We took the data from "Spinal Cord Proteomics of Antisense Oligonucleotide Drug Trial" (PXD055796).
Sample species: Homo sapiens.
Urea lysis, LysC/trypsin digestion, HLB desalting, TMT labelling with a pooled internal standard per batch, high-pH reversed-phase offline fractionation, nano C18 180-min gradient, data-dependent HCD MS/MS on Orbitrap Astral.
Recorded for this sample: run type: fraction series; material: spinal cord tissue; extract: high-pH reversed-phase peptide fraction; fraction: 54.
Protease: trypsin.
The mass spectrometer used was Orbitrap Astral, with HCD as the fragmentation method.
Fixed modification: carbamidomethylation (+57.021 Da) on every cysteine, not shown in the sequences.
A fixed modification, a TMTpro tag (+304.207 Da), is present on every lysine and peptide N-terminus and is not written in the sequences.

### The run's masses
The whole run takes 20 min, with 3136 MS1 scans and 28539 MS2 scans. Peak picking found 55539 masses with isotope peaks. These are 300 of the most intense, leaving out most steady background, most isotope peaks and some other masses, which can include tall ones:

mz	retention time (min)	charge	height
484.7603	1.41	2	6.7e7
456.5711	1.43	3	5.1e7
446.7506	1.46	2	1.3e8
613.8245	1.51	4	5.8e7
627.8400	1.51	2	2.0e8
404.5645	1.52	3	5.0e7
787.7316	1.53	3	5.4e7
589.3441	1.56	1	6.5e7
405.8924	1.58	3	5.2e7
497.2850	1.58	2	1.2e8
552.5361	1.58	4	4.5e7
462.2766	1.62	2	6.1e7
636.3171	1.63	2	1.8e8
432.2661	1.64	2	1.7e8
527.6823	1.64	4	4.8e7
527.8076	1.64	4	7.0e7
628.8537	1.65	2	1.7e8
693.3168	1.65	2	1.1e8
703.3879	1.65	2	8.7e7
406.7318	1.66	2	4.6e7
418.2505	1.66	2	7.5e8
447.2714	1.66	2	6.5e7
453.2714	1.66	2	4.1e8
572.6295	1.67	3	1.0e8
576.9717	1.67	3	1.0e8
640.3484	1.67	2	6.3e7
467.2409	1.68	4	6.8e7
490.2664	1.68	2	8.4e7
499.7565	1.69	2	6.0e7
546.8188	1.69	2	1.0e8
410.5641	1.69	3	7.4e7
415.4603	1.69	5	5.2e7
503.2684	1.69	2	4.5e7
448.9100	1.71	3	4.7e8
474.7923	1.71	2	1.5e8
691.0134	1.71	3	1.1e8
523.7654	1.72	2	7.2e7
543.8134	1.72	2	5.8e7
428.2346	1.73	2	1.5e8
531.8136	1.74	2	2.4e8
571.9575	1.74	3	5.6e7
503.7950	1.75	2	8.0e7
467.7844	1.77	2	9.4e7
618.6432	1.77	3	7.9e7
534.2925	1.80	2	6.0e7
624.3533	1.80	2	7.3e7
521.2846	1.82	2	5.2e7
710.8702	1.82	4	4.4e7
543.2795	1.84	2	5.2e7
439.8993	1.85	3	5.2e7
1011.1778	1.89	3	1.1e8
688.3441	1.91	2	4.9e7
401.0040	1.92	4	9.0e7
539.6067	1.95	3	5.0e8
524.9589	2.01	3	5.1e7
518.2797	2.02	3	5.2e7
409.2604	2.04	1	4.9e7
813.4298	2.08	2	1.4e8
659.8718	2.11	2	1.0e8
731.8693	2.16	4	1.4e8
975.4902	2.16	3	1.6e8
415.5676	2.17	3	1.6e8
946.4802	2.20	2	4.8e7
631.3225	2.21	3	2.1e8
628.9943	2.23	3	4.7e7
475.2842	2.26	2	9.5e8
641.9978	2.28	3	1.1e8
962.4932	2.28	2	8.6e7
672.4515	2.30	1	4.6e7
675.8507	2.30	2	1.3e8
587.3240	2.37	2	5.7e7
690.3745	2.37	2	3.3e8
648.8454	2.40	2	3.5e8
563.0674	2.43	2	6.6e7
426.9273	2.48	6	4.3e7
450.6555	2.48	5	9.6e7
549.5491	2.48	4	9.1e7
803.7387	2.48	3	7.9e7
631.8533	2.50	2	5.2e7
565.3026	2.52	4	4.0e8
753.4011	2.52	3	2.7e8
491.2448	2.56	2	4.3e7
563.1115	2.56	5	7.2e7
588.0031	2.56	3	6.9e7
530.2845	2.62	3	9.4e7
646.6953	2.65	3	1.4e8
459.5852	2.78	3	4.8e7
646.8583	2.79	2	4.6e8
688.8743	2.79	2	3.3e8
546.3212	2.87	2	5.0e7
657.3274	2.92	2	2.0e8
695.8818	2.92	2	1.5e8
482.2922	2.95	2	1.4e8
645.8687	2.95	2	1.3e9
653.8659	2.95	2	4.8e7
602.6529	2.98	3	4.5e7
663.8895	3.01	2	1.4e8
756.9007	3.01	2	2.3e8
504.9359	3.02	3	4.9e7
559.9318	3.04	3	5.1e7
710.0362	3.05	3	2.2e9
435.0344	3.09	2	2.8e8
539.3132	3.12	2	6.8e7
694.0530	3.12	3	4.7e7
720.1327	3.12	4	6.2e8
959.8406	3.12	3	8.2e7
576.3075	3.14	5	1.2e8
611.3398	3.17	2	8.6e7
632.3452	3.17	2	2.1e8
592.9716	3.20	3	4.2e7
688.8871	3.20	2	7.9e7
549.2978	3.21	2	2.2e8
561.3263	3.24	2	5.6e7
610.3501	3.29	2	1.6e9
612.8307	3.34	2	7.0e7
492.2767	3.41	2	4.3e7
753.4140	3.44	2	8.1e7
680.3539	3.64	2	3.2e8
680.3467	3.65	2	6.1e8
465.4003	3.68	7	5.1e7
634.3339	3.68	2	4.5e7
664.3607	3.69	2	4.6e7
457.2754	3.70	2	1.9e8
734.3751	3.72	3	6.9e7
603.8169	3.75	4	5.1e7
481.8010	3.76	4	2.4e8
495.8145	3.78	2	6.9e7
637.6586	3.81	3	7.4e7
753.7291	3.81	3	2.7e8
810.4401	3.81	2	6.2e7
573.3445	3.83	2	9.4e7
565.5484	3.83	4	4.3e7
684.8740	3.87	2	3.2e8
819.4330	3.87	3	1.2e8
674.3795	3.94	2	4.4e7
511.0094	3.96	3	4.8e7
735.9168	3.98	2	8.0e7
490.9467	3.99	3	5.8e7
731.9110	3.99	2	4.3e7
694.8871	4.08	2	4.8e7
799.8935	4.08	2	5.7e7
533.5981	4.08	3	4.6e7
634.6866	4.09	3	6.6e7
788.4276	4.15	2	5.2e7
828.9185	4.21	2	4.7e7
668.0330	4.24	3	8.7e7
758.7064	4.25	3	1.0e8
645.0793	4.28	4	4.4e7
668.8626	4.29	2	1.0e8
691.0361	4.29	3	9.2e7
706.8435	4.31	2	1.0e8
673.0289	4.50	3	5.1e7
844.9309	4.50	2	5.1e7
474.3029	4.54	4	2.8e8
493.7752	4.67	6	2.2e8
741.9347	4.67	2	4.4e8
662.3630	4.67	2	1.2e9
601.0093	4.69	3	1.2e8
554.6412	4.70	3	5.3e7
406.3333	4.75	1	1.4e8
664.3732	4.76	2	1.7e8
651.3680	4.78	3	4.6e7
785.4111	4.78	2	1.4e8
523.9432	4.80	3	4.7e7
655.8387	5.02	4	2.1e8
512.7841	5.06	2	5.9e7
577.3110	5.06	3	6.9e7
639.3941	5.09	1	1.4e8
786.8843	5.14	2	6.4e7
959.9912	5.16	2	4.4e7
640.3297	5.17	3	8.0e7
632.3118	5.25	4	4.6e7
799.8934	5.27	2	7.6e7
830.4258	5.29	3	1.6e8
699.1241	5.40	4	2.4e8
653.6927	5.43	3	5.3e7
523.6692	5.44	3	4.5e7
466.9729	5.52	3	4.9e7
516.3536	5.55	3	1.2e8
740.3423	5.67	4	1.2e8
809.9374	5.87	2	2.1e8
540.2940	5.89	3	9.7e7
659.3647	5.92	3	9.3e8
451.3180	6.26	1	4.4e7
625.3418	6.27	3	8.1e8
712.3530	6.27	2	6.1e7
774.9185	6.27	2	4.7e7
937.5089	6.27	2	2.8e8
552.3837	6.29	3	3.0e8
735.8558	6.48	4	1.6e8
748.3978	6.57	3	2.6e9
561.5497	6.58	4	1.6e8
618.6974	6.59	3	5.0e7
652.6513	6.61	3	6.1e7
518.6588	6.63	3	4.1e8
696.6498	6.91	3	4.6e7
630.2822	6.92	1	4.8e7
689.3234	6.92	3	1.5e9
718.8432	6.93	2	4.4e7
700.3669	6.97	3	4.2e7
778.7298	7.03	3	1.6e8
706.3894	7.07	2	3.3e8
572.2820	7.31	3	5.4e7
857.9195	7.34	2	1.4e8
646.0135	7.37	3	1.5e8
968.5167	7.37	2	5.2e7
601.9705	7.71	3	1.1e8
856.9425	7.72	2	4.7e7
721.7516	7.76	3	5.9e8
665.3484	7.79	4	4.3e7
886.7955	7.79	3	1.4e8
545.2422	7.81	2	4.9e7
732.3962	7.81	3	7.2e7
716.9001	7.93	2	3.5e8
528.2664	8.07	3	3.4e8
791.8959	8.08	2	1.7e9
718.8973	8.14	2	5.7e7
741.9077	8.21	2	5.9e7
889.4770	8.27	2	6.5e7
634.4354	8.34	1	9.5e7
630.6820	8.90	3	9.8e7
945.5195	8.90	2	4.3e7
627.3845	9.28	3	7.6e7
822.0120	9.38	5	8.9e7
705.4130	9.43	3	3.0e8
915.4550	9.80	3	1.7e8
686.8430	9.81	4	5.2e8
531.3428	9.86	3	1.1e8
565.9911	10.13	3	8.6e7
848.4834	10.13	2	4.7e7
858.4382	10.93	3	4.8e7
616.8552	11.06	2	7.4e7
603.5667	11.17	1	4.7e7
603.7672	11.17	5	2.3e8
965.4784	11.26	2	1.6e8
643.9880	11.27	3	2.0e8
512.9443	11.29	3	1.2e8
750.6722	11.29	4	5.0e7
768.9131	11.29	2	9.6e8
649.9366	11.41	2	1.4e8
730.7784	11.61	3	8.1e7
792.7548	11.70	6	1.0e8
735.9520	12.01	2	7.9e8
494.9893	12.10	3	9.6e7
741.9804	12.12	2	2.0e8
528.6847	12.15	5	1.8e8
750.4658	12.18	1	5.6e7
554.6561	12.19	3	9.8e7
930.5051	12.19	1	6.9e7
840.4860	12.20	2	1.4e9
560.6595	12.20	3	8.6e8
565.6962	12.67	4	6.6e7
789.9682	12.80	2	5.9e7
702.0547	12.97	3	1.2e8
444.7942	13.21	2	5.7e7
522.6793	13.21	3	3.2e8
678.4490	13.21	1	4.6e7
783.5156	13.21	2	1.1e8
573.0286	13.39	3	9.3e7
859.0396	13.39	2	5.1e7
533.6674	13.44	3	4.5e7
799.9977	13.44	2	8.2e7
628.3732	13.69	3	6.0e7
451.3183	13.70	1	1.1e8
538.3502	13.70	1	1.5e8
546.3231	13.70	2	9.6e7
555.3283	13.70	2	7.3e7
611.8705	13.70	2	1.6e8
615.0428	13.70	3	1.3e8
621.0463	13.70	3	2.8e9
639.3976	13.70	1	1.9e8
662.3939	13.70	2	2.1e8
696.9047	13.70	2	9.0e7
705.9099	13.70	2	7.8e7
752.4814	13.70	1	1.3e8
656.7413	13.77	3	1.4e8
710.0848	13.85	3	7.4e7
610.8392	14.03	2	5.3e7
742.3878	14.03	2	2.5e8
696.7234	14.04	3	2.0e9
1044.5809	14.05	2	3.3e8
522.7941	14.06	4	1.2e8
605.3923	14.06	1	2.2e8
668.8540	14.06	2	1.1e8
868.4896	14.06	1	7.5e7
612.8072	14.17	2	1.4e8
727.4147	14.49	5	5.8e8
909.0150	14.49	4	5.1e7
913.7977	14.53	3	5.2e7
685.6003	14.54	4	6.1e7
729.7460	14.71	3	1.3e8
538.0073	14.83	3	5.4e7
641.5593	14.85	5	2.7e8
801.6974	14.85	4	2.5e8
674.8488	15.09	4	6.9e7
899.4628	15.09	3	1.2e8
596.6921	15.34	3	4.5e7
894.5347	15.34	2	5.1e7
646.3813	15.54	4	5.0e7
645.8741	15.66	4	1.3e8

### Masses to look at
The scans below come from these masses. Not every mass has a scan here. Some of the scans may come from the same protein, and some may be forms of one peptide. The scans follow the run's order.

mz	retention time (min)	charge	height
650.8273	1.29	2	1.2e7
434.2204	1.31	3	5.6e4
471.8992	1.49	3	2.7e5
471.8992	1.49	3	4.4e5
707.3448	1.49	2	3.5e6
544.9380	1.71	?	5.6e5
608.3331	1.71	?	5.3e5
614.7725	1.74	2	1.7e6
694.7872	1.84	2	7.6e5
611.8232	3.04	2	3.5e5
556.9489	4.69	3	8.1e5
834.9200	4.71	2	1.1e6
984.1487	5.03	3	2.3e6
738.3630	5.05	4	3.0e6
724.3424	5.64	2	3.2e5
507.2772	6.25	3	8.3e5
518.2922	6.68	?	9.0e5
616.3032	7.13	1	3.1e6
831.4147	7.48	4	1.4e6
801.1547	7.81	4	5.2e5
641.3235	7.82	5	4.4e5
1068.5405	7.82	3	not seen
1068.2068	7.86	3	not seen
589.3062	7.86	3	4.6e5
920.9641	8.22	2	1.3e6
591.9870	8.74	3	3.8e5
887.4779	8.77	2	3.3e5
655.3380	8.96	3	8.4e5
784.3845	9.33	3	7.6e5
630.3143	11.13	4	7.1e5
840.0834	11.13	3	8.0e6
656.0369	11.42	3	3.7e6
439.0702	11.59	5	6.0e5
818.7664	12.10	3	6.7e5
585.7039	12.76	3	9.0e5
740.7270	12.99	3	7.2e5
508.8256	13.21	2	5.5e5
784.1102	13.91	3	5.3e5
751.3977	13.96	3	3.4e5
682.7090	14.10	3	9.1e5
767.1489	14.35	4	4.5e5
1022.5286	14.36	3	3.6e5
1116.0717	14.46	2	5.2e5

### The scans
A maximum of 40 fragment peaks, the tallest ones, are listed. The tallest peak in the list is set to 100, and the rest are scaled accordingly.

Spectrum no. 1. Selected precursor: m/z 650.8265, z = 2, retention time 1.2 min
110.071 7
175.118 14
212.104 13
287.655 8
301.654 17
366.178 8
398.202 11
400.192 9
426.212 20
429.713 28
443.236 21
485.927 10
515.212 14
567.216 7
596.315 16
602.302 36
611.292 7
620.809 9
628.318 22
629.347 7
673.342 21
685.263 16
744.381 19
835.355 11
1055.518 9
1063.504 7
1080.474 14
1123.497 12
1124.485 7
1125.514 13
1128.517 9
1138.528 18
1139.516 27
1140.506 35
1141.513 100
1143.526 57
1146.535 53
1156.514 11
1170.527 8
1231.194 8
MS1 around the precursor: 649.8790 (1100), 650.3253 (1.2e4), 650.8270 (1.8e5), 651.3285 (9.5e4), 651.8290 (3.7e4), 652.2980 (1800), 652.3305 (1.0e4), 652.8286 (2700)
Leading candidate: CHAANPNGR
ID confidence: 99%
Runners-up: none found
Fragment assignments:
| m/z | ion |
|---|---|
| 175.12 | y1 |
| 443.24 | y4 |
| 628.32 | y6 |
| 602.30 | b2 |
| 673.34 | b3 |
| 744.38 | b4 |
| 429.71 | b5++ |
| 426.21 | y4-NH3 |
| 611.29 | y6-NH3 |
| 110.07 | Imm-H |

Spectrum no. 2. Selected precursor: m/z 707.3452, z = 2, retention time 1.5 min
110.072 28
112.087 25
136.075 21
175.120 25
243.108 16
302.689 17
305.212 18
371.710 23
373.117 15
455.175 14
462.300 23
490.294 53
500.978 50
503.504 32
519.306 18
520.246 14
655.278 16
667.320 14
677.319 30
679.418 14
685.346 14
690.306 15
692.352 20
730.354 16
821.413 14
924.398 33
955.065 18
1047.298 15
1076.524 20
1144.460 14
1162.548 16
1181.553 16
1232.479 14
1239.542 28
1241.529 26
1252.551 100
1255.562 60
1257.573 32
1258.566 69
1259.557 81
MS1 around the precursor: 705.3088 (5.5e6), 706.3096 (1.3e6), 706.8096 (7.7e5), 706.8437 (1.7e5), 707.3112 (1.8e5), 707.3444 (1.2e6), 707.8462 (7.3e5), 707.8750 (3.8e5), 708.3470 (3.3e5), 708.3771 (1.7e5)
Leading candidate: GQPCSQNYR
ID confidence: 98%
Runners-up: none found
Fragment assignments:
| m/z | ion |
|---|---|
| 175.12 | y1 |
| 667.32 | y5 |
| 924.40 | y7 |
| 490.29 | b2 |
| 1076.52 | b7 |
| 730.35 | b4-NH3 |
| 462.30 | a2 |
| 112.09 | Imm-R-NH3 |
| 136.08 | Imm-Y |

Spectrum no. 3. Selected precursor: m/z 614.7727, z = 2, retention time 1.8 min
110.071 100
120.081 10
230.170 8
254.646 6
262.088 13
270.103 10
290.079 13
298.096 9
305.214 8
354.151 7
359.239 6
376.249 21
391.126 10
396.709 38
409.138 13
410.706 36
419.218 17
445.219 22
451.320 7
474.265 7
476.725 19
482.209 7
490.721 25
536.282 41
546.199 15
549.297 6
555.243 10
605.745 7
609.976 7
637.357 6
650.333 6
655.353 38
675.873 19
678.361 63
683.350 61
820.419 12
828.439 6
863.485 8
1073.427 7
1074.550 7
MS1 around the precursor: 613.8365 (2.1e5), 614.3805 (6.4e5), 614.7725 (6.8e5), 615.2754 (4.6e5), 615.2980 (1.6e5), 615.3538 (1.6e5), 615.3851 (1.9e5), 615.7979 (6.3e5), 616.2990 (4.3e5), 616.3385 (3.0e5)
Leading candidate: ACFHCET
ID confidence: 98%
Runners-up: none found
Fragment assignments:
| m/z | ion |
|---|---|
| 409.14 | y3 |
| 546.20 | y4 |
| 376.25 | b1 |
| 536.28 | b2 |
| 683.35 | b3 |
| 820.42 | b4 |
| 410.71 | b4++ |
| 490.72 | b5++ |
| 555.24 | b6++ |
| 391.13 | y3-H2O |
| 655.35 | a3 |
| 270.10 | internal HC-CO |
| 290.08 | internal CE |
| 298.10 | internal HC |
| 110.07 | Imm-H |
| 120.08 | Imm-F |
| 305.21 | whole tag |

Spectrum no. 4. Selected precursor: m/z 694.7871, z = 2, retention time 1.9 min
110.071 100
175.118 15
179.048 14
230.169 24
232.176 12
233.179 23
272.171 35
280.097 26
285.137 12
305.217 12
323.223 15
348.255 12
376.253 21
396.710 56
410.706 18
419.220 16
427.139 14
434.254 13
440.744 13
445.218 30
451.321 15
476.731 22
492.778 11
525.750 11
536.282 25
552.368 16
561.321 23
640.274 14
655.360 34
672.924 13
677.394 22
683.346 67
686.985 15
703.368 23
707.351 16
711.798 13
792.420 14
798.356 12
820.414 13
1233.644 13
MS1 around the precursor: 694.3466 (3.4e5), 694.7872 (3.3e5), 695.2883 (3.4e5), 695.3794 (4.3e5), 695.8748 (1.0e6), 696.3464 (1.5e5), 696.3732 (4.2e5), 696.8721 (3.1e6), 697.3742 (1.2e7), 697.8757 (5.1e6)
Against scan 3, this peptide measures about 160.03 Da heavier. The peaks in common include that scan's b1, b2, b3, b4 and b4++.
Leading candidate: ACFHCETC
ID confidence: 98%
Runners-up: none found
Fragment assignments:
| m/z | ion |
|---|---|
| 179.05 | y1 |
| 280.10 | y2 |
| 376.25 | b1 |
| 536.28 | b2 |
| 683.35 | b3 |
| 820.41 | b4 |
| 410.71 | b4++ |
| 348.26 | a1 |
| 655.36 | a3 |
| 427.14 | internal HCE |
| 110.07 | Imm-H |

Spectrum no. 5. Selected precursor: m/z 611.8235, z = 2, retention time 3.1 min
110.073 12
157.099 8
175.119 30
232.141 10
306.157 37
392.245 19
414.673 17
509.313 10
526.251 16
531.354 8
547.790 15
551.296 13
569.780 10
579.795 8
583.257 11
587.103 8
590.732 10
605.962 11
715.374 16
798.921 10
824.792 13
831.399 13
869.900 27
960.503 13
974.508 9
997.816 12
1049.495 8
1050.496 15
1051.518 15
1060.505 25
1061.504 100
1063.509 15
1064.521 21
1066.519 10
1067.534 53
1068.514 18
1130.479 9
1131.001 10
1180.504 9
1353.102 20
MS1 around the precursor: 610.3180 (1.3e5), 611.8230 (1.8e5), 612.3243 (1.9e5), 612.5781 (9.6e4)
Leading candidate: SPLGEEMR
ID confidence: 50%
Runners-up: none of these, probability 50%
Fragment assignments:
| m/z | ion |
|---|---|
| 175.12 | y1 |
| 306.16 | y2 |
| 831.40 | y7 |
| 392.25 | b1 |

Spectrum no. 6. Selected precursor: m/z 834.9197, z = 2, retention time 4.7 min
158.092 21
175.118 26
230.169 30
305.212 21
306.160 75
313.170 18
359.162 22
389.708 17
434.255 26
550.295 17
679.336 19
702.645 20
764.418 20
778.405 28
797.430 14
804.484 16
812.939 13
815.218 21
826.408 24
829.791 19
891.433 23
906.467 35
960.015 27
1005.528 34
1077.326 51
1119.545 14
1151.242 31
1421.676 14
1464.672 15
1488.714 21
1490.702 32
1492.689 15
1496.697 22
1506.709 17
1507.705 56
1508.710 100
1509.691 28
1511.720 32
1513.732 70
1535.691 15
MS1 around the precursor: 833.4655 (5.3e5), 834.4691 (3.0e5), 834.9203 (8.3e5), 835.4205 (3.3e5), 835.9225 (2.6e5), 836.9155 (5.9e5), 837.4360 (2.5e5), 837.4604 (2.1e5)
Leading candidate: NMEVQVTQEMR
ID confidence: 99%
Runners-up: none found
Fragment assignments:
| m/z | ion |
|---|---|
| 175.12 | y1 |
| 306.16 | y2 |
| 891.43 | y7 |
| 1119.55 | y9 |
| 550.30 | b2 |
| 679.34 | b3 |
| 778.41 | b4 |
| 906.47 | b5 |
| 1005.53 | b6 |
| 158.09 | y1-NH3 |
| 826.41 | precursor-NH3++ |
| 305.21 | whole tag |

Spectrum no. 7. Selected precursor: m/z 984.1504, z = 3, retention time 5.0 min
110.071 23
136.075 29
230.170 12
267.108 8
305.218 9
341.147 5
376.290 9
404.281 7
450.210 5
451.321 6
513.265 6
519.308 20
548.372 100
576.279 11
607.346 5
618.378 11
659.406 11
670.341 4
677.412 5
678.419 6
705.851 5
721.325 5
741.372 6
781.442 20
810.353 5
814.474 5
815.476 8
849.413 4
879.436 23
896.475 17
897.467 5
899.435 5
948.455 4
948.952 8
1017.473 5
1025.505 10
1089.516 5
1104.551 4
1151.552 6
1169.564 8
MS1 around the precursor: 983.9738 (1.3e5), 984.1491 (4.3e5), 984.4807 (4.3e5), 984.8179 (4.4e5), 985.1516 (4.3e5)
Leading candidate: VDVYDEGSYTCSVQTQHEPK
ID confidence: 99%
Runners-up: none found
Fragment assignments:
| m/z | ion |
|---|---|
| 451.32 | y1 |
| 548.37 | y2 |
| 677.41 | y3 |
| 814.47 | y4 |
| 404.28 | b1 |
| 519.31 | b2 |
| 618.38 | b3 |
| 781.44 | b4 |
| 896.48 | b5 |
| 1025.51 | b6 |
| 1169.56 | b8 |
| 659.41 | y3-H2O |
| 1151.55 | b8-H2O |
| 376.29 | a1 |
| 267.11 | internal HE |
| 110.07 | Imm-H |
| 136.08 | Imm-Y |

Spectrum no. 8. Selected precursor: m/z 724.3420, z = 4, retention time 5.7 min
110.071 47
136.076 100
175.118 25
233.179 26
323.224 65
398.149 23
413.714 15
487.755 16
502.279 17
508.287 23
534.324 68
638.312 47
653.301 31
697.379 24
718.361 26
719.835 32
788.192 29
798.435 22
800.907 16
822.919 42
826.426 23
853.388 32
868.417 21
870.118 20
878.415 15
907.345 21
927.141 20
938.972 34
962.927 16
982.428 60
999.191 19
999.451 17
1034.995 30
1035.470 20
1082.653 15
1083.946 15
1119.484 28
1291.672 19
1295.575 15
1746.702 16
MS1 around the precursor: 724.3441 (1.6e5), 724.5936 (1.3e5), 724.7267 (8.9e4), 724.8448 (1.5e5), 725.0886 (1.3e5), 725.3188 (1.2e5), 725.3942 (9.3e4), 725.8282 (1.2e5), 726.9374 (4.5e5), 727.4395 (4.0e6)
Leading candidate: LSVMEEDQACAM[Oxidation]ESRRFEETR
ID confidence: 20%
Runners-up: MRFYFTNWHGTNDN[Deamidated]EQSVWR via the M+1 peak, probability 5%; MRFYFTNWHGTN[Deamidated]DNEQSVWR via the M+1 peak, probability 5%; MRFYFTNWHGTNDNEQSVWR via the M+2 peak, probability 5%; none of these, probability 65%
Fragment assignments, taking the likeliest candidate:
| m/z | ion |
|---|---|
| 175.12 | y1 |
| 719.84 | precursor-H2O++++ |

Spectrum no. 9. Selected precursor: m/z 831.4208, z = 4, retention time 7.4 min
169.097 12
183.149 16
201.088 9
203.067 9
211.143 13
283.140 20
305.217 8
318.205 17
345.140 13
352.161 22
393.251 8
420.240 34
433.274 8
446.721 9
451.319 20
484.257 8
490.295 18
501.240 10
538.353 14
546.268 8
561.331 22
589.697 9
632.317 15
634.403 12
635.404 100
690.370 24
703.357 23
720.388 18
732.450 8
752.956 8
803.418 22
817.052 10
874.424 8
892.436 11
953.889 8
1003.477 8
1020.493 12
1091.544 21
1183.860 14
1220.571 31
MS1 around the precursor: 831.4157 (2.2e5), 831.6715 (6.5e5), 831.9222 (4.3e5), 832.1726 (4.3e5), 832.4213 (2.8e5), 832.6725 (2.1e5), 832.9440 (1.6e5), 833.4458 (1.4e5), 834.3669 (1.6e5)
Leading candidate: QGAESDQAEPIICSSGAEAPANSLPSK
ID confidence: 90%
Runners-up: none found
Fragment assignments:
| m/z | ion |
|---|---|
| 451.32 | y1 |
| 538.35 | y2 |
| 635.40 | y3 |
| 318.21 | y3++ |
| 433.27 | b1 |
| 490.30 | b2 |
| 561.33 | b3 |
| 690.37 | b4 |
| 892.44 | b6 |
| 1020.49 | b7 |
| 1220.57 | b9 |
| 874.42 | b6-H2O |
| 1003.48 | b7-NH3 |
| 169.10 | internal AP |
| 183.15 | internal PI-CO |
| 201.09 | internal AE |
| 203.07 | internal SD |
| 211.14 | internal PI |
| 283.14 | internal PAN |
| 345.14 | internal GAES |
| 484.26 | internal PIIC |
| 305.22 | whole tag |

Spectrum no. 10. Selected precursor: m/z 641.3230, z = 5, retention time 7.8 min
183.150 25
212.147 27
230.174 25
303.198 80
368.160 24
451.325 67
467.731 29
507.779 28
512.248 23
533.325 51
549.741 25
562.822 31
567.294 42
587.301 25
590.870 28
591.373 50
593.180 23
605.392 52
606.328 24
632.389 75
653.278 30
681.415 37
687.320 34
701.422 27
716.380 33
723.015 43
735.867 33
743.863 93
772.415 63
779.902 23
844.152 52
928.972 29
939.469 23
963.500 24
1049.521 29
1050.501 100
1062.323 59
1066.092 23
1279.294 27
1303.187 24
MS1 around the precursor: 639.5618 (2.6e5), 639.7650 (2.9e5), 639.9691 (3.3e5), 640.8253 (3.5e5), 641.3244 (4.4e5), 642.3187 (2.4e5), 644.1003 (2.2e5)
Leading candidate: EVVCEEPLSPATVPGMHTEDNPGK via the M+1 peak
ID confidence: 90%
Runners-up: none found
Fragment assignments:
| m/z | ion |
|---|---|
| 605.39 | y3 |
| 303.20 | y3++ |
| 963.50 | y6 |
| 743.86 | y11++ |
| 533.33 | b2 |
| 632.39 | b3 |
| 1050.50 | b6 |
| 701.42 | y4-H2O |

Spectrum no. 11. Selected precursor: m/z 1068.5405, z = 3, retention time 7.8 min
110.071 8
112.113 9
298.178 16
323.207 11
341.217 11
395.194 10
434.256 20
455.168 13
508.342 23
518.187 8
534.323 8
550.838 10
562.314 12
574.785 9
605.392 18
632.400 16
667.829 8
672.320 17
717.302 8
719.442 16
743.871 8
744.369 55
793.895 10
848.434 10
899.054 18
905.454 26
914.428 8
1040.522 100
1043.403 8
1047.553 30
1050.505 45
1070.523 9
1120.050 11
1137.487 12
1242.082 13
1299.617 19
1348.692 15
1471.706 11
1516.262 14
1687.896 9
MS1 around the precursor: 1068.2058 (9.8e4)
Leading candidate: EVVCEEPLSPATVPGMHTEDNPGK via the M+2 peak
ID confidence: 90%
Runners-up: none found
Fragment assignments:
| m/z | ion |
|---|---|
| 508.34 | y2 |
| 605.39 | y3 |
| 719.44 | y4 |
| 743.87 | y11++ |
| 434.26 | b1 |
| 632.40 | b3 |
| 1050.51 | b6 |
| 1120.05 | b18++ |
| 1242.08 | b20++ |
| 518.19 | internal VCEE |
| 110.07 | Imm-H |
| 744.37 | y11++ M+1 |

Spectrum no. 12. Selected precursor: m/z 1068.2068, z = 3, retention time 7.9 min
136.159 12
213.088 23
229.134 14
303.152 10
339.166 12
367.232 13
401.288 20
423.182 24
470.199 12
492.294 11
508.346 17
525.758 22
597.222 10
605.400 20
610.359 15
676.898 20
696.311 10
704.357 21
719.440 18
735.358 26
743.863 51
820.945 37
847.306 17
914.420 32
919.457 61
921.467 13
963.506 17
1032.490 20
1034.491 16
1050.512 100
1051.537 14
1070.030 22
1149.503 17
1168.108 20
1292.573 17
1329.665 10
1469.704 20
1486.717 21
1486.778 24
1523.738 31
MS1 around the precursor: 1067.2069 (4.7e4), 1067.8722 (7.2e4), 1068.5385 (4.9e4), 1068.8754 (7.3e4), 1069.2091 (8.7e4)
Leading candidate: EVVCEEPLSPATVPGMHTEDNPGK via the M+1 peak
ID confidence: 90%
Runners-up: none found
Fragment assignments:
| m/z | ion |
|---|---|
| 508.35 | y2 |
| 605.40 | y3 |
| 719.44 | y4 |
| 963.51 | y6 |
| 1486.72 | y11 |
| 743.86 | y11++ |
| 921.47 | b5 |
| 1050.51 | b6 |
| 1469.70 | y11-NH3 |
| 735.36 | y11-NH3++ |
| 919.46 | y15-NH3++ |
| 1032.49 | b6-H2O |
| 1329.67 | b9-H2O |
| 423.18 | internal PGMH |

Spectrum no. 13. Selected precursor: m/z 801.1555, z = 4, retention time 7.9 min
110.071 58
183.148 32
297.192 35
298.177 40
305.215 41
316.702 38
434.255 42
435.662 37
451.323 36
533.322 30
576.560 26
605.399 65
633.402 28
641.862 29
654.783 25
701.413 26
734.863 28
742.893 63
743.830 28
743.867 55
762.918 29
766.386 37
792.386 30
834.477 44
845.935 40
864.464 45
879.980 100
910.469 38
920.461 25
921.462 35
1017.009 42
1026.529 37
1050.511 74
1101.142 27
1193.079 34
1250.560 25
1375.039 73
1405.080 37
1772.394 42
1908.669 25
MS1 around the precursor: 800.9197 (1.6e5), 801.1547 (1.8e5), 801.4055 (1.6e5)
Leading candidate: EVVCEEPLSPATVPGMHTEDNPGK
ID confidence: 90%
Runners-up: none found
Fragment assignments:
| m/z | ion |
|---|---|
| 451.32 | y1 |
| 605.40 | y3 |
| 834.48 | y5 |
| 743.87 | y11++ |
| 434.26 | b1 |
| 533.32 | b2 |
| 921.46 | b5 |
| 1050.51 | b6 |
| 734.86 | y11-H2O++ |
| 298.18 | internal PLS |
| 110.07 | Imm-H |
| 305.22 | whole tag |

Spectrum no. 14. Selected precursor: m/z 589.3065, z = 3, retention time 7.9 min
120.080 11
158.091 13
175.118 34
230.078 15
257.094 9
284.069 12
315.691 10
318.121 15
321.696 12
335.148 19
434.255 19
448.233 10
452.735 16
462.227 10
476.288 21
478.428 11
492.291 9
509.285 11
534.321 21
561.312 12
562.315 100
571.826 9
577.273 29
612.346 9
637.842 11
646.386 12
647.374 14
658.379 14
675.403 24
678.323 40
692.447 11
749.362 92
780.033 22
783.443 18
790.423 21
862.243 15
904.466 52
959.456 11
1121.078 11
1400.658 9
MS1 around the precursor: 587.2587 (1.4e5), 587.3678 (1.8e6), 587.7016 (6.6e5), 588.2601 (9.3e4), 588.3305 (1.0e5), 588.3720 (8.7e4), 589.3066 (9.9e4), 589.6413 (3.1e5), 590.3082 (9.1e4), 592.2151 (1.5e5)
Leading candidate: EQIDNLATELCR
ID confidence: 99%
Runners-up: none found
Fragment assignments:
| m/z | ion |
|---|---|
| 175.12 | y1 |
| 335.15 | y2 |
| 448.23 | y3 |
| 577.27 | y4 |
| 678.32 | y5 |
| 749.36 | y6 |
| 434.26 | b1 |
| 562.32 | b2 |
| 675.40 | b3 |
| 790.42 | b4 |
| 904.47 | b5 |
| 158.09 | y1-NH3 |
| 318.12 | y2-NH3 |
| 959.46 | y8-NH3 |
| 534.32 | a2 |
| 230.08 | internal DN |

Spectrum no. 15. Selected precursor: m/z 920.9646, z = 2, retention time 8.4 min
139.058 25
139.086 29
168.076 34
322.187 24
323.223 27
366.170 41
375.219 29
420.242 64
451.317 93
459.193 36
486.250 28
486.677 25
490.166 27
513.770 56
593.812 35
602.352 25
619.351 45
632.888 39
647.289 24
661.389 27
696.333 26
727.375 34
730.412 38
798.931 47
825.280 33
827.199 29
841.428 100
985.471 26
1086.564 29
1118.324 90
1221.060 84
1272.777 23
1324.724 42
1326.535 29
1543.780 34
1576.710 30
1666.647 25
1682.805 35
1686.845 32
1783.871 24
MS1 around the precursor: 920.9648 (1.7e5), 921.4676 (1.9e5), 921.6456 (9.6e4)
Leading candidate: DMGFTEEEFK
ID confidence: 90%
Runners-up: none found
Fragment assignments:
| m/z | ion |
|---|---|
| 451.32 | y1 |
| 1086.56 | y6 |
| 420.24 | b1 |
| 985.47 | b6 |

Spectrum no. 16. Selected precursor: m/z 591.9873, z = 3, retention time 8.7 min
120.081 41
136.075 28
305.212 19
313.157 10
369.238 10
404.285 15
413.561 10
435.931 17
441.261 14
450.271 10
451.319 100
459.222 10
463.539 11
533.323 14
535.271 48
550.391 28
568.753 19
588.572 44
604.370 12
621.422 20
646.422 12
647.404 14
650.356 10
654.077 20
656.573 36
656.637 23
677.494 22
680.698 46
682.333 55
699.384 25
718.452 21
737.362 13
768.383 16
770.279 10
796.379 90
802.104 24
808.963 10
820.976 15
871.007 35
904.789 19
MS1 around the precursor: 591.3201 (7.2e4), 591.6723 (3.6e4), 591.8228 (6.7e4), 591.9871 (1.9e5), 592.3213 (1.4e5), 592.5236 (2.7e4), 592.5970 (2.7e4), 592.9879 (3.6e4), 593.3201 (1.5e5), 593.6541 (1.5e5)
Leading candidate: DDFNLEDAVK
ID confidence: 99%
Runners-up: none found
Fragment assignments:
| m/z | ion |
|---|---|
| 451.32 | y1 |
| 550.39 | y2 |
| 621.42 | y3 |
| 535.27 | b2 |
| 682.33 | b3 |
| 796.38 | b4 |
| 718.45 | y4-H2O |
| 768.38 | a4 |
| 120.08 | Imm-F |
| 305.21 | whole tag |

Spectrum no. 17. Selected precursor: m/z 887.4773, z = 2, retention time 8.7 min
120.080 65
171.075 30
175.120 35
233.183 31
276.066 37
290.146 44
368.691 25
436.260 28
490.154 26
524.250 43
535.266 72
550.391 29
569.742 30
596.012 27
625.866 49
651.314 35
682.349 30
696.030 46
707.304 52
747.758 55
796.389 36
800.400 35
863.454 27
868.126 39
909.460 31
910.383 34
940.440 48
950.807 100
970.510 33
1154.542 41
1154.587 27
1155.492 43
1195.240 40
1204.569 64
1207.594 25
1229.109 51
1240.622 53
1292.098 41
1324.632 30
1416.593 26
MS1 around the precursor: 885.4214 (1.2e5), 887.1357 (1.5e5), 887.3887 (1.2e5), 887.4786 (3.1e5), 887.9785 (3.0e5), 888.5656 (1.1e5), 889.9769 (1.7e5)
Same neutral mass as scan 16, at another charge and at about the same time. Recurring here: that scan's b2, b3, b4 and y2.
Leading candidate: DDFNLEDAVK
ID confidence: 98%
Runners-up: none found
Fragment assignments:
| m/z | ion |
|---|---|
| 550.39 | y2 |
| 535.27 | b2 |
| 682.35 | b3 |
| 796.39 | b4 |
| 909.46 | b5 |
| 120.08 | Imm-F |

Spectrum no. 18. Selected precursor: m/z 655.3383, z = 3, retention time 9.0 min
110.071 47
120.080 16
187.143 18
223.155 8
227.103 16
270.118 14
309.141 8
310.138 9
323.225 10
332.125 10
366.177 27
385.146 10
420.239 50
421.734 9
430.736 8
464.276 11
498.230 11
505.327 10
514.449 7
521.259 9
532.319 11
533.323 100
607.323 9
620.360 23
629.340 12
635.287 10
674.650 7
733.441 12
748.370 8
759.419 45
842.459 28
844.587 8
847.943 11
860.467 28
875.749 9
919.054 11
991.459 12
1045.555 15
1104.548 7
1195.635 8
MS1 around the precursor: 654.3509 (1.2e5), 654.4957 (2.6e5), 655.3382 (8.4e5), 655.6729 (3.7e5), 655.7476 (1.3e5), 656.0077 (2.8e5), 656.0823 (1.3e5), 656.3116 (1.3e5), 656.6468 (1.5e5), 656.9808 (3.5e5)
Leading candidate: DLPETLNELHLDHN
ID confidence: 99%
Runners-up: none found
Fragment assignments:
| m/z | ion |
|---|---|
| 270.12 | y2 |
| 385.15 | y3 |
| 498.23 | y4 |
| 635.29 | y5 |
| 748.37 | y6 |
| 991.46 | y8 |
| 1104.55 | y9 |
| 420.24 | b1 |
| 533.32 | b2 |
| 759.42 | b4 |
| 860.47 | b5 |
| 847.94 | b12++ |
| 309.14 | y5-H2O++ |
| 366.18 | y6-NH3++ |
| 842.46 | b5-H2O |
| 505.33 | a2 |
| 227.10 | internal PE |
| 110.07 | Imm-H |

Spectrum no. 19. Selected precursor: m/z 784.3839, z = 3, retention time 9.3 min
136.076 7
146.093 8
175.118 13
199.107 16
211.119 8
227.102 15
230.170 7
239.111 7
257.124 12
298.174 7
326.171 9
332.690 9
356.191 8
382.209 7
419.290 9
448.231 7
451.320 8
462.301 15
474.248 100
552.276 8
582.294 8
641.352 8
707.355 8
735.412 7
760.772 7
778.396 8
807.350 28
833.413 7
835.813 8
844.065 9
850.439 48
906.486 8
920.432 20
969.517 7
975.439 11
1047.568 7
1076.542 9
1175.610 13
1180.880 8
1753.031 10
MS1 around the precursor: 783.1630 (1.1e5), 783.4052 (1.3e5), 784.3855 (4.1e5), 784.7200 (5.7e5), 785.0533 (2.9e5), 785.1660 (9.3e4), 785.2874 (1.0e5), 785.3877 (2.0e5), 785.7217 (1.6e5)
Leading candidate: R[Deamidated]AMADPEVQQIMSDPAMR
ID confidence: 90%
Runners-up: none found
Fragment assignments:
| m/z | ion |
|---|---|
| 175.12 | y1 |
| 474.25 | y4 |
| 807.35 | y7 |
| 920.43 | y8 |
| 462.30 | b1 |
| 332.69 | b3++ |
| 735.41 | b4 |
| 850.44 | b5 |
| 1076.54 | b7 |
| 1175.61 | b8 |
| 833.41 | b5-NH3 |
| 707.36 | b10-H2O++ |
| 778.40 | precursor-H2O+++ |
| 199.11 | internal PE-CO |
| 227.10 | internal PE |
| 257.12 | internal QQ |
| 326.17 | internal PEV |
| 356.19 | internal VQQ |

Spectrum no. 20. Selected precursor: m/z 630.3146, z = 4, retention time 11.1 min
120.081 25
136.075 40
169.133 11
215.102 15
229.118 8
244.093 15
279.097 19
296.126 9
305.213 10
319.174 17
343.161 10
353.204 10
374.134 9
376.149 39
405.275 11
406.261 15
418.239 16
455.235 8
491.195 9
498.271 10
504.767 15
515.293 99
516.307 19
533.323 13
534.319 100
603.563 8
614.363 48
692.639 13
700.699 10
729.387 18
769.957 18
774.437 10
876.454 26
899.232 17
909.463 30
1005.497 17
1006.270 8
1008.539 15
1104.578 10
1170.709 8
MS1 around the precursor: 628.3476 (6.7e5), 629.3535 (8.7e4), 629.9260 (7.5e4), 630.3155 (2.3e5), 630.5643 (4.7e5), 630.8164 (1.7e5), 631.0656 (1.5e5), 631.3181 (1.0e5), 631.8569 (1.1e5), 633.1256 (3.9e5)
Leading candidate: TQPYDVYDQVEFDVPVGSR
ID confidence: 99%
Runners-up: none found
Fragment assignments:
| m/z | ion |
|---|---|
| 319.17 | y3 |
| 418.24 | y4 |
| 515.29 | y5 |
| 614.36 | y6 |
| 729.39 | y7 |
| 876.45 | y8 |
| 1005.50 | y9 |
| 1104.58 | y10 |
| 406.26 | b1 |
| 534.32 | b2 |
| 909.46 | b5 |
| 1008.54 | b6 |
| 498.27 | y5-NH3 |
| 516.31 | b2-H2O |
| 215.10 | internal DV |
| 229.12 | internal VE |
| 244.09 | internal DQ |
| 279.10 | internal YD |
| 343.16 | internal DQV |
| 376.15 | internal PYD |
| 120.08 | Imm-F |
| 136.08 | Imm-Y |
| 305.21 | whole tag |

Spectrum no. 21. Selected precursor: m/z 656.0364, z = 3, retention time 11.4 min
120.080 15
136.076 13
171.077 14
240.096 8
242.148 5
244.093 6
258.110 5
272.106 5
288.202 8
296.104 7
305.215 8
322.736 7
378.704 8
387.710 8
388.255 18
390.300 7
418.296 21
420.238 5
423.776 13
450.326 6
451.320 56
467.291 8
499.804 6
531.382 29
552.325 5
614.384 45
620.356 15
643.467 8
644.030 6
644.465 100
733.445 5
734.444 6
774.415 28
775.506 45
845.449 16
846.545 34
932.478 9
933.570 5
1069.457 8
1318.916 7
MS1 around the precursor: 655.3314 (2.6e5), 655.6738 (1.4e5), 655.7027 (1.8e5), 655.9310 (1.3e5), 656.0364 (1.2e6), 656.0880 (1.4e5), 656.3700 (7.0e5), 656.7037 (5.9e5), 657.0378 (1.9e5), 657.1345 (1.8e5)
Leading candidate: LLLMASTSACYK
ID confidence: 99%
Runners-up: none found
Fragment assignments:
| m/z | ion |
|---|---|
| 451.32 | y1 |
| 614.38 | y2 |
| 774.42 | y3 |
| 387.71 | y3++ |
| 845.45 | y4 |
| 932.48 | y5 |
| 418.30 | b1 |
| 531.38 | b2 |
| 644.47 | b3 |
| 775.51 | b4 |
| 846.55 | b5 |
| 933.57 | b6 |
| 390.30 | a1 |
| 136.08 | Imm-Y |
| 305.22 | whole tag |

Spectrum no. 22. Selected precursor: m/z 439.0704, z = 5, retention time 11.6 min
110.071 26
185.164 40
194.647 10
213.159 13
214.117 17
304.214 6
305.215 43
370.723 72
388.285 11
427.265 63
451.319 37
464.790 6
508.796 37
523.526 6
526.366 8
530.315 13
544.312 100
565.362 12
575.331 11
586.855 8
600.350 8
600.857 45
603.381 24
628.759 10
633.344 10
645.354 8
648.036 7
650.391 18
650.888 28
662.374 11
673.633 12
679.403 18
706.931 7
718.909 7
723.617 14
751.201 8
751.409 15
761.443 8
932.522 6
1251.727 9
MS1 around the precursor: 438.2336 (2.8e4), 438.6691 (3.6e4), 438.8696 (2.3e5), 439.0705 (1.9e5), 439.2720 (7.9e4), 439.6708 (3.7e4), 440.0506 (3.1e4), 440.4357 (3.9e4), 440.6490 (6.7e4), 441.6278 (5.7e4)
Leading candidate: GLQHLYALVLVNNK via the M+1 peak
ID confidence: 99%
Runners-up: none found
Fragment assignments:
| m/z | ion |
|---|---|
| 451.32 | y1 |
| 565.36 | y2 |
| 679.40 | y3 |
| 603.38 | b3 |
| 370.72 | b4++ |
| 427.27 | b5++ |
| 508.80 | b6++ |
| 544.31 | b7++ |
| 600.86 | b8++ |
| 650.39 | b9++ |
| 706.93 | b10++ |
| 662.37 | y3-NH3 |
| 761.44 | y4-NH3 |
| 185.16 | internal LV-CO |
| 213.16 | internal LV |
| 214.12 | internal VN |
| 110.07 | Imm-H |
| 305.22 | whole tag |
| 650.89 | b9++ M+1 |

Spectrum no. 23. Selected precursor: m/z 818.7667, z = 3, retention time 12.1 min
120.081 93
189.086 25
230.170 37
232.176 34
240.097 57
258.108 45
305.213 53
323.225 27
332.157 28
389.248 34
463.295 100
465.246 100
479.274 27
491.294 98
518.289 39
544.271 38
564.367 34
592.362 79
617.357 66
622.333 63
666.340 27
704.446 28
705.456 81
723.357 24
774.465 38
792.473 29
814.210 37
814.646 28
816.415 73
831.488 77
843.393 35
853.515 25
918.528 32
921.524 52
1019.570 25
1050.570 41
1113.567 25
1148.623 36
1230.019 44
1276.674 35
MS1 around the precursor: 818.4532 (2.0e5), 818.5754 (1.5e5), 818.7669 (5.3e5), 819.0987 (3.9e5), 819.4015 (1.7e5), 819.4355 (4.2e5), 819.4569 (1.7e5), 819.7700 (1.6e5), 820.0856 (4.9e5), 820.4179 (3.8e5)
Leading candidate: SSLLSEEQQETSTLVETIR
ID confidence: 99%
Runners-up: none found
Fragment assignments:
| m/z | ion |
|---|---|
| 389.25 | y3 |
| 518.29 | y4 |
| 617.36 | y5 |
| 831.49 | y7 |
| 918.53 | y8 |
| 1019.57 | y9 |
| 1148.62 | y10 |
| 1276.67 | y11 |
| 479.27 | b2 |
| 592.36 | b3 |
| 705.46 | b4 |
| 792.47 | b5 |
| 921.52 | b6 |
| 1050.57 | b7 |
| 774.47 | b5-H2O |
| 564.37 | a3 |
| 305.21 | whole tag |

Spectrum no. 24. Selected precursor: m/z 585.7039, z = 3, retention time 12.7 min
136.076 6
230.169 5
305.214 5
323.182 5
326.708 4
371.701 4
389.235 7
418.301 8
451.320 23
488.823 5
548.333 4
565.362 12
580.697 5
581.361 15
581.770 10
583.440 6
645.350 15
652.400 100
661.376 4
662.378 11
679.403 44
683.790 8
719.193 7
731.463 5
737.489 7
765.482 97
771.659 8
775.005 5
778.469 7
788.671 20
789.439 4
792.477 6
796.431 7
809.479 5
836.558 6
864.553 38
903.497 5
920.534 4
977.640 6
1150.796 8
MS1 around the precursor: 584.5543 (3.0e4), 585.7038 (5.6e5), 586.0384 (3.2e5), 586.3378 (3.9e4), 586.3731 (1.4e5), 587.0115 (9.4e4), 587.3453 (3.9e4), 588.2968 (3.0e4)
Leading candidate: LYALVLVNNK
ID confidence: 99%
Runners-up: none found
Fragment assignments:
| m/z | ion |
|---|---|
| 451.32 | y1 |
| 565.36 | y2 |
| 679.40 | y3 |
| 778.47 | y4 |
| 418.30 | b1 |
| 581.36 | b2 |
| 652.40 | b3 |
| 765.48 | b4 |
| 864.55 | b5 |
| 977.64 | b6 |
| 548.33 | y2-NH3 |
| 662.38 | y3-NH3 |
| 737.49 | a4 |
| 836.56 | a5 |
| 136.08 | Imm-Y |
| 305.21 | whole tag |

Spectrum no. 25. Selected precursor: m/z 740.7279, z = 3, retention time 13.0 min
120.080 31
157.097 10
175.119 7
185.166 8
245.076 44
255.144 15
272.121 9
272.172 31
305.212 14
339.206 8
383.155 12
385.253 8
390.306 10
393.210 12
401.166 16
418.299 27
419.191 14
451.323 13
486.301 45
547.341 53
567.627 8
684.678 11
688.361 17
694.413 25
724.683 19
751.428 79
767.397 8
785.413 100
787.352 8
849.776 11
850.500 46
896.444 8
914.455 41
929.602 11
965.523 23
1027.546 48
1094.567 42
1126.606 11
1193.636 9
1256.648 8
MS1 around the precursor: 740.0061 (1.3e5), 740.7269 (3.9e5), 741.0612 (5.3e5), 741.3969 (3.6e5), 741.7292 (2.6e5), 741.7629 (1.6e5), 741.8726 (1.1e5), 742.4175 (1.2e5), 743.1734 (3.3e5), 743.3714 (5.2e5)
Leading candidate: IEFGVDEVIEPSDTLPR
ID confidence: 99%
Runners-up: none found
Fragment assignments:
| m/z | ion |
|---|---|
| 175.12 | y1 |
| 272.17 | y2 |
| 385.25 | y3 |
| 486.30 | y4 |
| 688.36 | y6 |
| 785.41 | y7 |
| 393.21 | y7++ |
| 914.46 | y8 |
| 1027.55 | y9 |
| 1126.61 | y10 |
| 418.30 | b1 |
| 547.34 | b2 |
| 694.41 | b3 |
| 751.43 | b4 |
| 850.50 | b5 |
| 965.52 | b6 |
| 1094.57 | b7 |
| 1193.64 | b8 |
| 255.14 | y2-NH3 |
| 767.40 | y7-H2O |
| 896.44 | y8-H2O |
| 390.31 | a1 |
| 157.10 | internal GV |
| 245.08 | internal DE |
| 272.12 | internal GVD |
| 401.17 | internal GVDE |
| 419.19 | internal FGVD |
| 120.08 | Imm-F |
| 305.21 | whole tag |

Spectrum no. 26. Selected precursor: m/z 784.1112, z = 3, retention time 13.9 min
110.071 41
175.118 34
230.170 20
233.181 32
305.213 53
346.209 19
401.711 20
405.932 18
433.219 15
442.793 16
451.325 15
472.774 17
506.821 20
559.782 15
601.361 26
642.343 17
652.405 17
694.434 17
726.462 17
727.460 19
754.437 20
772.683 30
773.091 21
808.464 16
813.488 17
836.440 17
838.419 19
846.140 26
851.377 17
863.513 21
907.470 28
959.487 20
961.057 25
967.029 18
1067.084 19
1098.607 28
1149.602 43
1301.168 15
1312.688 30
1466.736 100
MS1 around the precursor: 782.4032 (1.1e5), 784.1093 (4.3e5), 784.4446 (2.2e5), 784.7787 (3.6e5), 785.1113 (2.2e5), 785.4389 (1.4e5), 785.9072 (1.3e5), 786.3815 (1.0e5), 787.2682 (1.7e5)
Leading candidate: FKPGYLEATLNWFR
ID confidence: 99%
Runners-up: none found
Fragment assignments:
| m/z | ion |
|---|---|
| 175.12 | y1 |
| 836.44 | y6 |
| 907.47 | y7 |
| 1149.60 | y9 |
| 1466.74 | y12 |
| 442.79 | b2++ |
| 601.36 | b5++ |
| 808.46 | b9++ |
| 305.21 | whole tag |

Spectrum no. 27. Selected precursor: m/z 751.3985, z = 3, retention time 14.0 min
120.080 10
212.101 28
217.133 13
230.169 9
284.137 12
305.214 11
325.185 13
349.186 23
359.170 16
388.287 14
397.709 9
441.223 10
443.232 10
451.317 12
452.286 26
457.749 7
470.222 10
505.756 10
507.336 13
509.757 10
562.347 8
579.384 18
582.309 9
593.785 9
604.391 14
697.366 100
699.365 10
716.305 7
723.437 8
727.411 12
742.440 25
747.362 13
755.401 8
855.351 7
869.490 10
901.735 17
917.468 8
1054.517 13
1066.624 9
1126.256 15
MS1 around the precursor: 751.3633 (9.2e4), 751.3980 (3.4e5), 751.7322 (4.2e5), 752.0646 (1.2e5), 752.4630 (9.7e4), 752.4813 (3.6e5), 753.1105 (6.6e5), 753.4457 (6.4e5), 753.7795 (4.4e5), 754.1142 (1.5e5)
Leading candidate: FMNPFNMPNLYQK
ID confidence: 99%
Runners-up: none found
Fragment assignments:
| m/z | ion |
|---|---|
| 451.32 | y1 |
| 579.38 | y2 |
| 742.44 | y3 |
| 1066.62 | y6 |
| 452.29 | b1 |
| 697.37 | b3 |
| 562.35 | y2-NH3 |
| 325.19 | internal PNL |
| 359.17 | internal NPF |
| 120.08 | Imm-F |
| 305.21 | whole tag |

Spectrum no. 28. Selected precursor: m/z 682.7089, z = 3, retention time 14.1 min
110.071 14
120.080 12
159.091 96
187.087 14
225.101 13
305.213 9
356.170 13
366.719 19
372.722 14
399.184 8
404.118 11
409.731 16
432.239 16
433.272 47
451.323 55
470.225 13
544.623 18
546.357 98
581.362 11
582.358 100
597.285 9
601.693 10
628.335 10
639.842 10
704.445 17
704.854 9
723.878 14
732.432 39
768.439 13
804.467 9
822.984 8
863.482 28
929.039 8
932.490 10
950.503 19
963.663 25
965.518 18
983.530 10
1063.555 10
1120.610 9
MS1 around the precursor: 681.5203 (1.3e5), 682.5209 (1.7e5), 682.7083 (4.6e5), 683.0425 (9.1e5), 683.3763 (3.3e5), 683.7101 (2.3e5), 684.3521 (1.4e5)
Leading candidate: QLWMSLGGTWMK
ID confidence: 99%
Runners-up: none found
Fragment assignments:
| m/z | ion |
|---|---|
| 451.32 | y1 |
| 582.36 | y2 |
| 768.44 | y3 |
| 983.53 | y6 |
| 433.27 | b1 |
| 546.36 | b2 |
| 732.43 | b3 |
| 863.48 | b4 |
| 950.50 | b5 |
| 1120.61 | b7 |
| 965.52 | y6-H2O |
| 932.49 | b5-H2O |
| 704.45 | a3 |
| 159.09 | Imm-W |
| 305.21 | whole tag |

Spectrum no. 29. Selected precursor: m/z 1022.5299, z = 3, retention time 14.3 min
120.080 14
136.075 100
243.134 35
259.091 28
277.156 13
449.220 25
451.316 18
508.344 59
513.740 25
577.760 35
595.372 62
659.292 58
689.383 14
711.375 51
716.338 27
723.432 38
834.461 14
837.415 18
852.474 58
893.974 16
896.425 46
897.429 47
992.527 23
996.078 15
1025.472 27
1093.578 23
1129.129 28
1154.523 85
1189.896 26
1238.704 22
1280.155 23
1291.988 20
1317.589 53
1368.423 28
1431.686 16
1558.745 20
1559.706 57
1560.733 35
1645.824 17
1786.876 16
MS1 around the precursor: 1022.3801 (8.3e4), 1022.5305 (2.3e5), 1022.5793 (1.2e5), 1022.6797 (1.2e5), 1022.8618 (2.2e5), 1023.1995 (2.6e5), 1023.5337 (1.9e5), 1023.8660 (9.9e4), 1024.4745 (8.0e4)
Leading candidate: EFEGEEEYLEILGITREQSGK via the M+1 peak
ID confidence: 45%
Runners-up: EFEGEEEYLEILGITREQ[Deamidated]SGK, probability 45%
Fragment assignments, taking the likeliest candidate:
| m/z | ion |
|---|---|
| 451.32 | y1 |
| 508.34 | y2 |
| 595.37 | y3 |
| 723.43 | y4 |
| 852.47 | y5 |
| 896.43 | b5 |
| 1025.47 | b6 |
| 1154.52 | b7 |
| 1317.59 | b8 |
| 1559.71 | b10 |
| 834.46 | y5-H2O |
| 243.13 | internal LE |
| 259.09 | internal EE |
| 277.16 | internal YL |
| 120.08 | Imm-F |
| 136.08 | Imm-Y |
| 897.43 | b5 M+1 |

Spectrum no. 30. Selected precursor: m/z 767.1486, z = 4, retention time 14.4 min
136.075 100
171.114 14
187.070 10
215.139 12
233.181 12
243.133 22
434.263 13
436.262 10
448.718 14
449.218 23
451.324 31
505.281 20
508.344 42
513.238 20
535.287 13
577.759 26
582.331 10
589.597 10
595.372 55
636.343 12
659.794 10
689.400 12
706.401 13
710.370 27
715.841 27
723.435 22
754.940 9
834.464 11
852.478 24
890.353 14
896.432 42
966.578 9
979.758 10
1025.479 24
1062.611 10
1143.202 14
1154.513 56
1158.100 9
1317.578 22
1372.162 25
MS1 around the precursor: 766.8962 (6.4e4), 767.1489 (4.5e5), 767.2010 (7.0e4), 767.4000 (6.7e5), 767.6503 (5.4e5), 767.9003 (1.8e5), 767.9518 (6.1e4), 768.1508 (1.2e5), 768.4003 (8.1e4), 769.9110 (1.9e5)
Leading candidate: EFEGEEEYLEILGITREQSGK via the M+1 peak
ID confidence: 75%
Runners-up: EFEGEEEYLEILGITREQ[Deamidated]SGK, probability 10%
Fragment assignments, taking the likeliest candidate:
| m/z | ion |
|---|---|
| 451.32 | y1 |
| 508.34 | y2 |
| 595.37 | y3 |
| 723.44 | y4 |
| 852.48 | y5 |
| 434.26 | b1 |
| 710.37 | b3 |
| 896.43 | b5 |
| 1025.48 | b6 |
| 1154.51 | b7 |
| 1317.58 | b8 |
| 706.40 | y4-NH3 |
| 834.46 | y5-H2O |
| 171.11 | internal LG |
| 187.07 | internal EG |
| 215.14 | internal IT |
| 243.13 | internal LE |
| 136.08 | Imm-Y |

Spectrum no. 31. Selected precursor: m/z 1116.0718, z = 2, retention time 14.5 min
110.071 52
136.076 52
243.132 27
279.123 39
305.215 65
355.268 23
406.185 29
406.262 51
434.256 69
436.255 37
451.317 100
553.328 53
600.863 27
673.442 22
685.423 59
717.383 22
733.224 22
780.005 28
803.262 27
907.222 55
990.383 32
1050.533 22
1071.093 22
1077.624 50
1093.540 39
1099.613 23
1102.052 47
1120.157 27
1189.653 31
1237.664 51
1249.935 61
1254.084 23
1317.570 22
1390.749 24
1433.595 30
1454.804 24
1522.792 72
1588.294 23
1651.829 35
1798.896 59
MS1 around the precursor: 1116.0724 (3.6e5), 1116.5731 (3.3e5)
Leading candidate: EFEGEEEYLEILGITR
ID confidence: 60%
Runners-up: none of these, probability 40%
Fragment assignments:
| m/z | ion |
|---|---|
| 1077.62 | y9 |
| 434.26 | b1 |
| 1317.57 | b8 |
| 1189.65 | y10-NH3 |
| 406.26 | a1 |
| 553.33 | a2 |
| 136.08 | Imm-Y |
| 305.22 | whole tag |

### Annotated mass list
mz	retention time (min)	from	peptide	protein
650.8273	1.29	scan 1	CHAANPNGR	FGB
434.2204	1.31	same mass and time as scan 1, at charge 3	CHAANPNGR	FGB
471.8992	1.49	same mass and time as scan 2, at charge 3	GQPCSQNYR	PPA2
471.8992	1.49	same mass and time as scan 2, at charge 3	GQPCSQNYR	PPA2
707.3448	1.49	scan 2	GQPCSQNYR	PPA2
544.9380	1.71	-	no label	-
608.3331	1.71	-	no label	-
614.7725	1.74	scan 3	ACFHCET	LASP1
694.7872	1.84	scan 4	ACFHCETC	LASP1
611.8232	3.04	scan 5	SPLGEEMR (only a guess)	APOA1, if the peptide is right
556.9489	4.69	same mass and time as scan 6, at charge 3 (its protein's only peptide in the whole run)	NMEVQVTQEMR	MAPK8IP3 (rests on one peptide)
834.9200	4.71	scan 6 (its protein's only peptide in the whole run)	NMEVQVTQEMR	MAPK8IP3 (rests on one peptide)
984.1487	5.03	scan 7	VDVYDEGSYTCSVQTQHEPK	LSAMP
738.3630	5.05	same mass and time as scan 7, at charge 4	VDVYDEGSYTCSVQTQHEPK	LSAMP
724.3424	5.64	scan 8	LSVMEEDQACAM[Oxidation]ESRRFEETR (only a guess)	-
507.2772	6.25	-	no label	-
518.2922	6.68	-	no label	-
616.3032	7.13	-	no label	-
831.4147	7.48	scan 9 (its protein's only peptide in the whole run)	QGAESDQAEPIICSSGAEAPANSLPSK	MAVS (rests on one peptide)
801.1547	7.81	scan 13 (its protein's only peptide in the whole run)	EVVCEEPLSPATVPGMHTEDNPGK	IFNGR1 (rests on one peptide)
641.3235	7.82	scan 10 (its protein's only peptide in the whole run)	EVVCEEPLSPATVPGMHTEDNPGK via the M+1 peak	IFNGR1 (rests on one peptide)
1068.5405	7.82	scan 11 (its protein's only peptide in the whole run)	EVVCEEPLSPATVPGMHTEDNPGK via the M+2 peak	IFNGR1 (rests on one peptide)
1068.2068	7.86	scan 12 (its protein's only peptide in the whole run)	EVVCEEPLSPATVPGMHTEDNPGK via the M+1 peak	IFNGR1 (rests on one peptide)
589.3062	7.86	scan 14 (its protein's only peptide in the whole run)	EQIDNLATELCR	SNAPIN (rests on one peptide)
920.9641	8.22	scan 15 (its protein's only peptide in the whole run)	DMGFTEEEFK	ADA (rests on one peptide)
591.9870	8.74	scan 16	DDFNLEDAVK	CD99L2
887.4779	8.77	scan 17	DDFNLEDAVK	CD99L2
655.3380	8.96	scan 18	DLPETLNELHLDHN	BGN
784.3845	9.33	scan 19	R[Deamidated]AMADPEVQQIMSDPAMR	STIP1
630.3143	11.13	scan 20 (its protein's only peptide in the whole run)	TQPYDVYDQVEFDVPVGSR	NDUFS2 (rests on one peptide)
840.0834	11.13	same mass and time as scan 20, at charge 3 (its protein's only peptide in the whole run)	TQPYDVYDQVEFDVPVGSR	NDUFS2 (rests on one peptide)
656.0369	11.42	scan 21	LLLMASTSACYK	PADI2
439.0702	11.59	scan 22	GLQHLYALVLVNNK via the M+1 peak	BGN
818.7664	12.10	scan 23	SSLLSEEQQETSTLVETIR	DENND4C
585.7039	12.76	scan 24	LYALVLVNNK	BGN
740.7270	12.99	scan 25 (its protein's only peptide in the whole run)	IEFGVDEVIEPSDTLPR	USP10 (rests on one peptide)
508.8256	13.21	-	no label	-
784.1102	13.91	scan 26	FKPGYLEATLNWFR	PPA2
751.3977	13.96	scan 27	FMNPFNMPNLYQK	STIP1
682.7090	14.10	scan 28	QLWMSLGGTWMK	EPS8
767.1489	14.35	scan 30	EFEGEEEYLEILGITREQSGK via the M+1 peak (uncertain)	LSAMP
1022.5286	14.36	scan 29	EFEGEEEYLEILGITREQSGK via the M+1 peak (uncertain)	LSAMP
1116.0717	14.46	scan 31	EFEGEEEYLEILGITR (uncertain)	LSAMP, if the peptide is right

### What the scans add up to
- Scans 2 and 26: 2 peptides of Inorganic pyrophosphatase 2, mitochondrial (PPA2, Q9H2U2). These scans cover residues 41-49 and 226-239 of its 334 residues.
- Scans 3 and 4: 2 peptides of LIM and SH3 domain protein 1 (LASP1, Q14847). These scans cover residues 28-35 of its 261 residues.
- Scans 7, 29 and 30: 2 peptides of Limbic system-associated membrane protein (LSAMP, Q13449). These scans cover residues 101-120 and 174-194 of its 338 residues. Scan 31 may belong here too.
- Scans 18, 22 and 24: 3 peptides of Biglycan (BGN, P21810). These scans cover residues 112-125 and 226-239 of its 368 residues.
- Scans 19 and 27: 2 peptides of Stress-induced-phosphoprotein 1 (STIP1, P31948). These scans cover residues 124-136 and 488-505 of its 543 residues.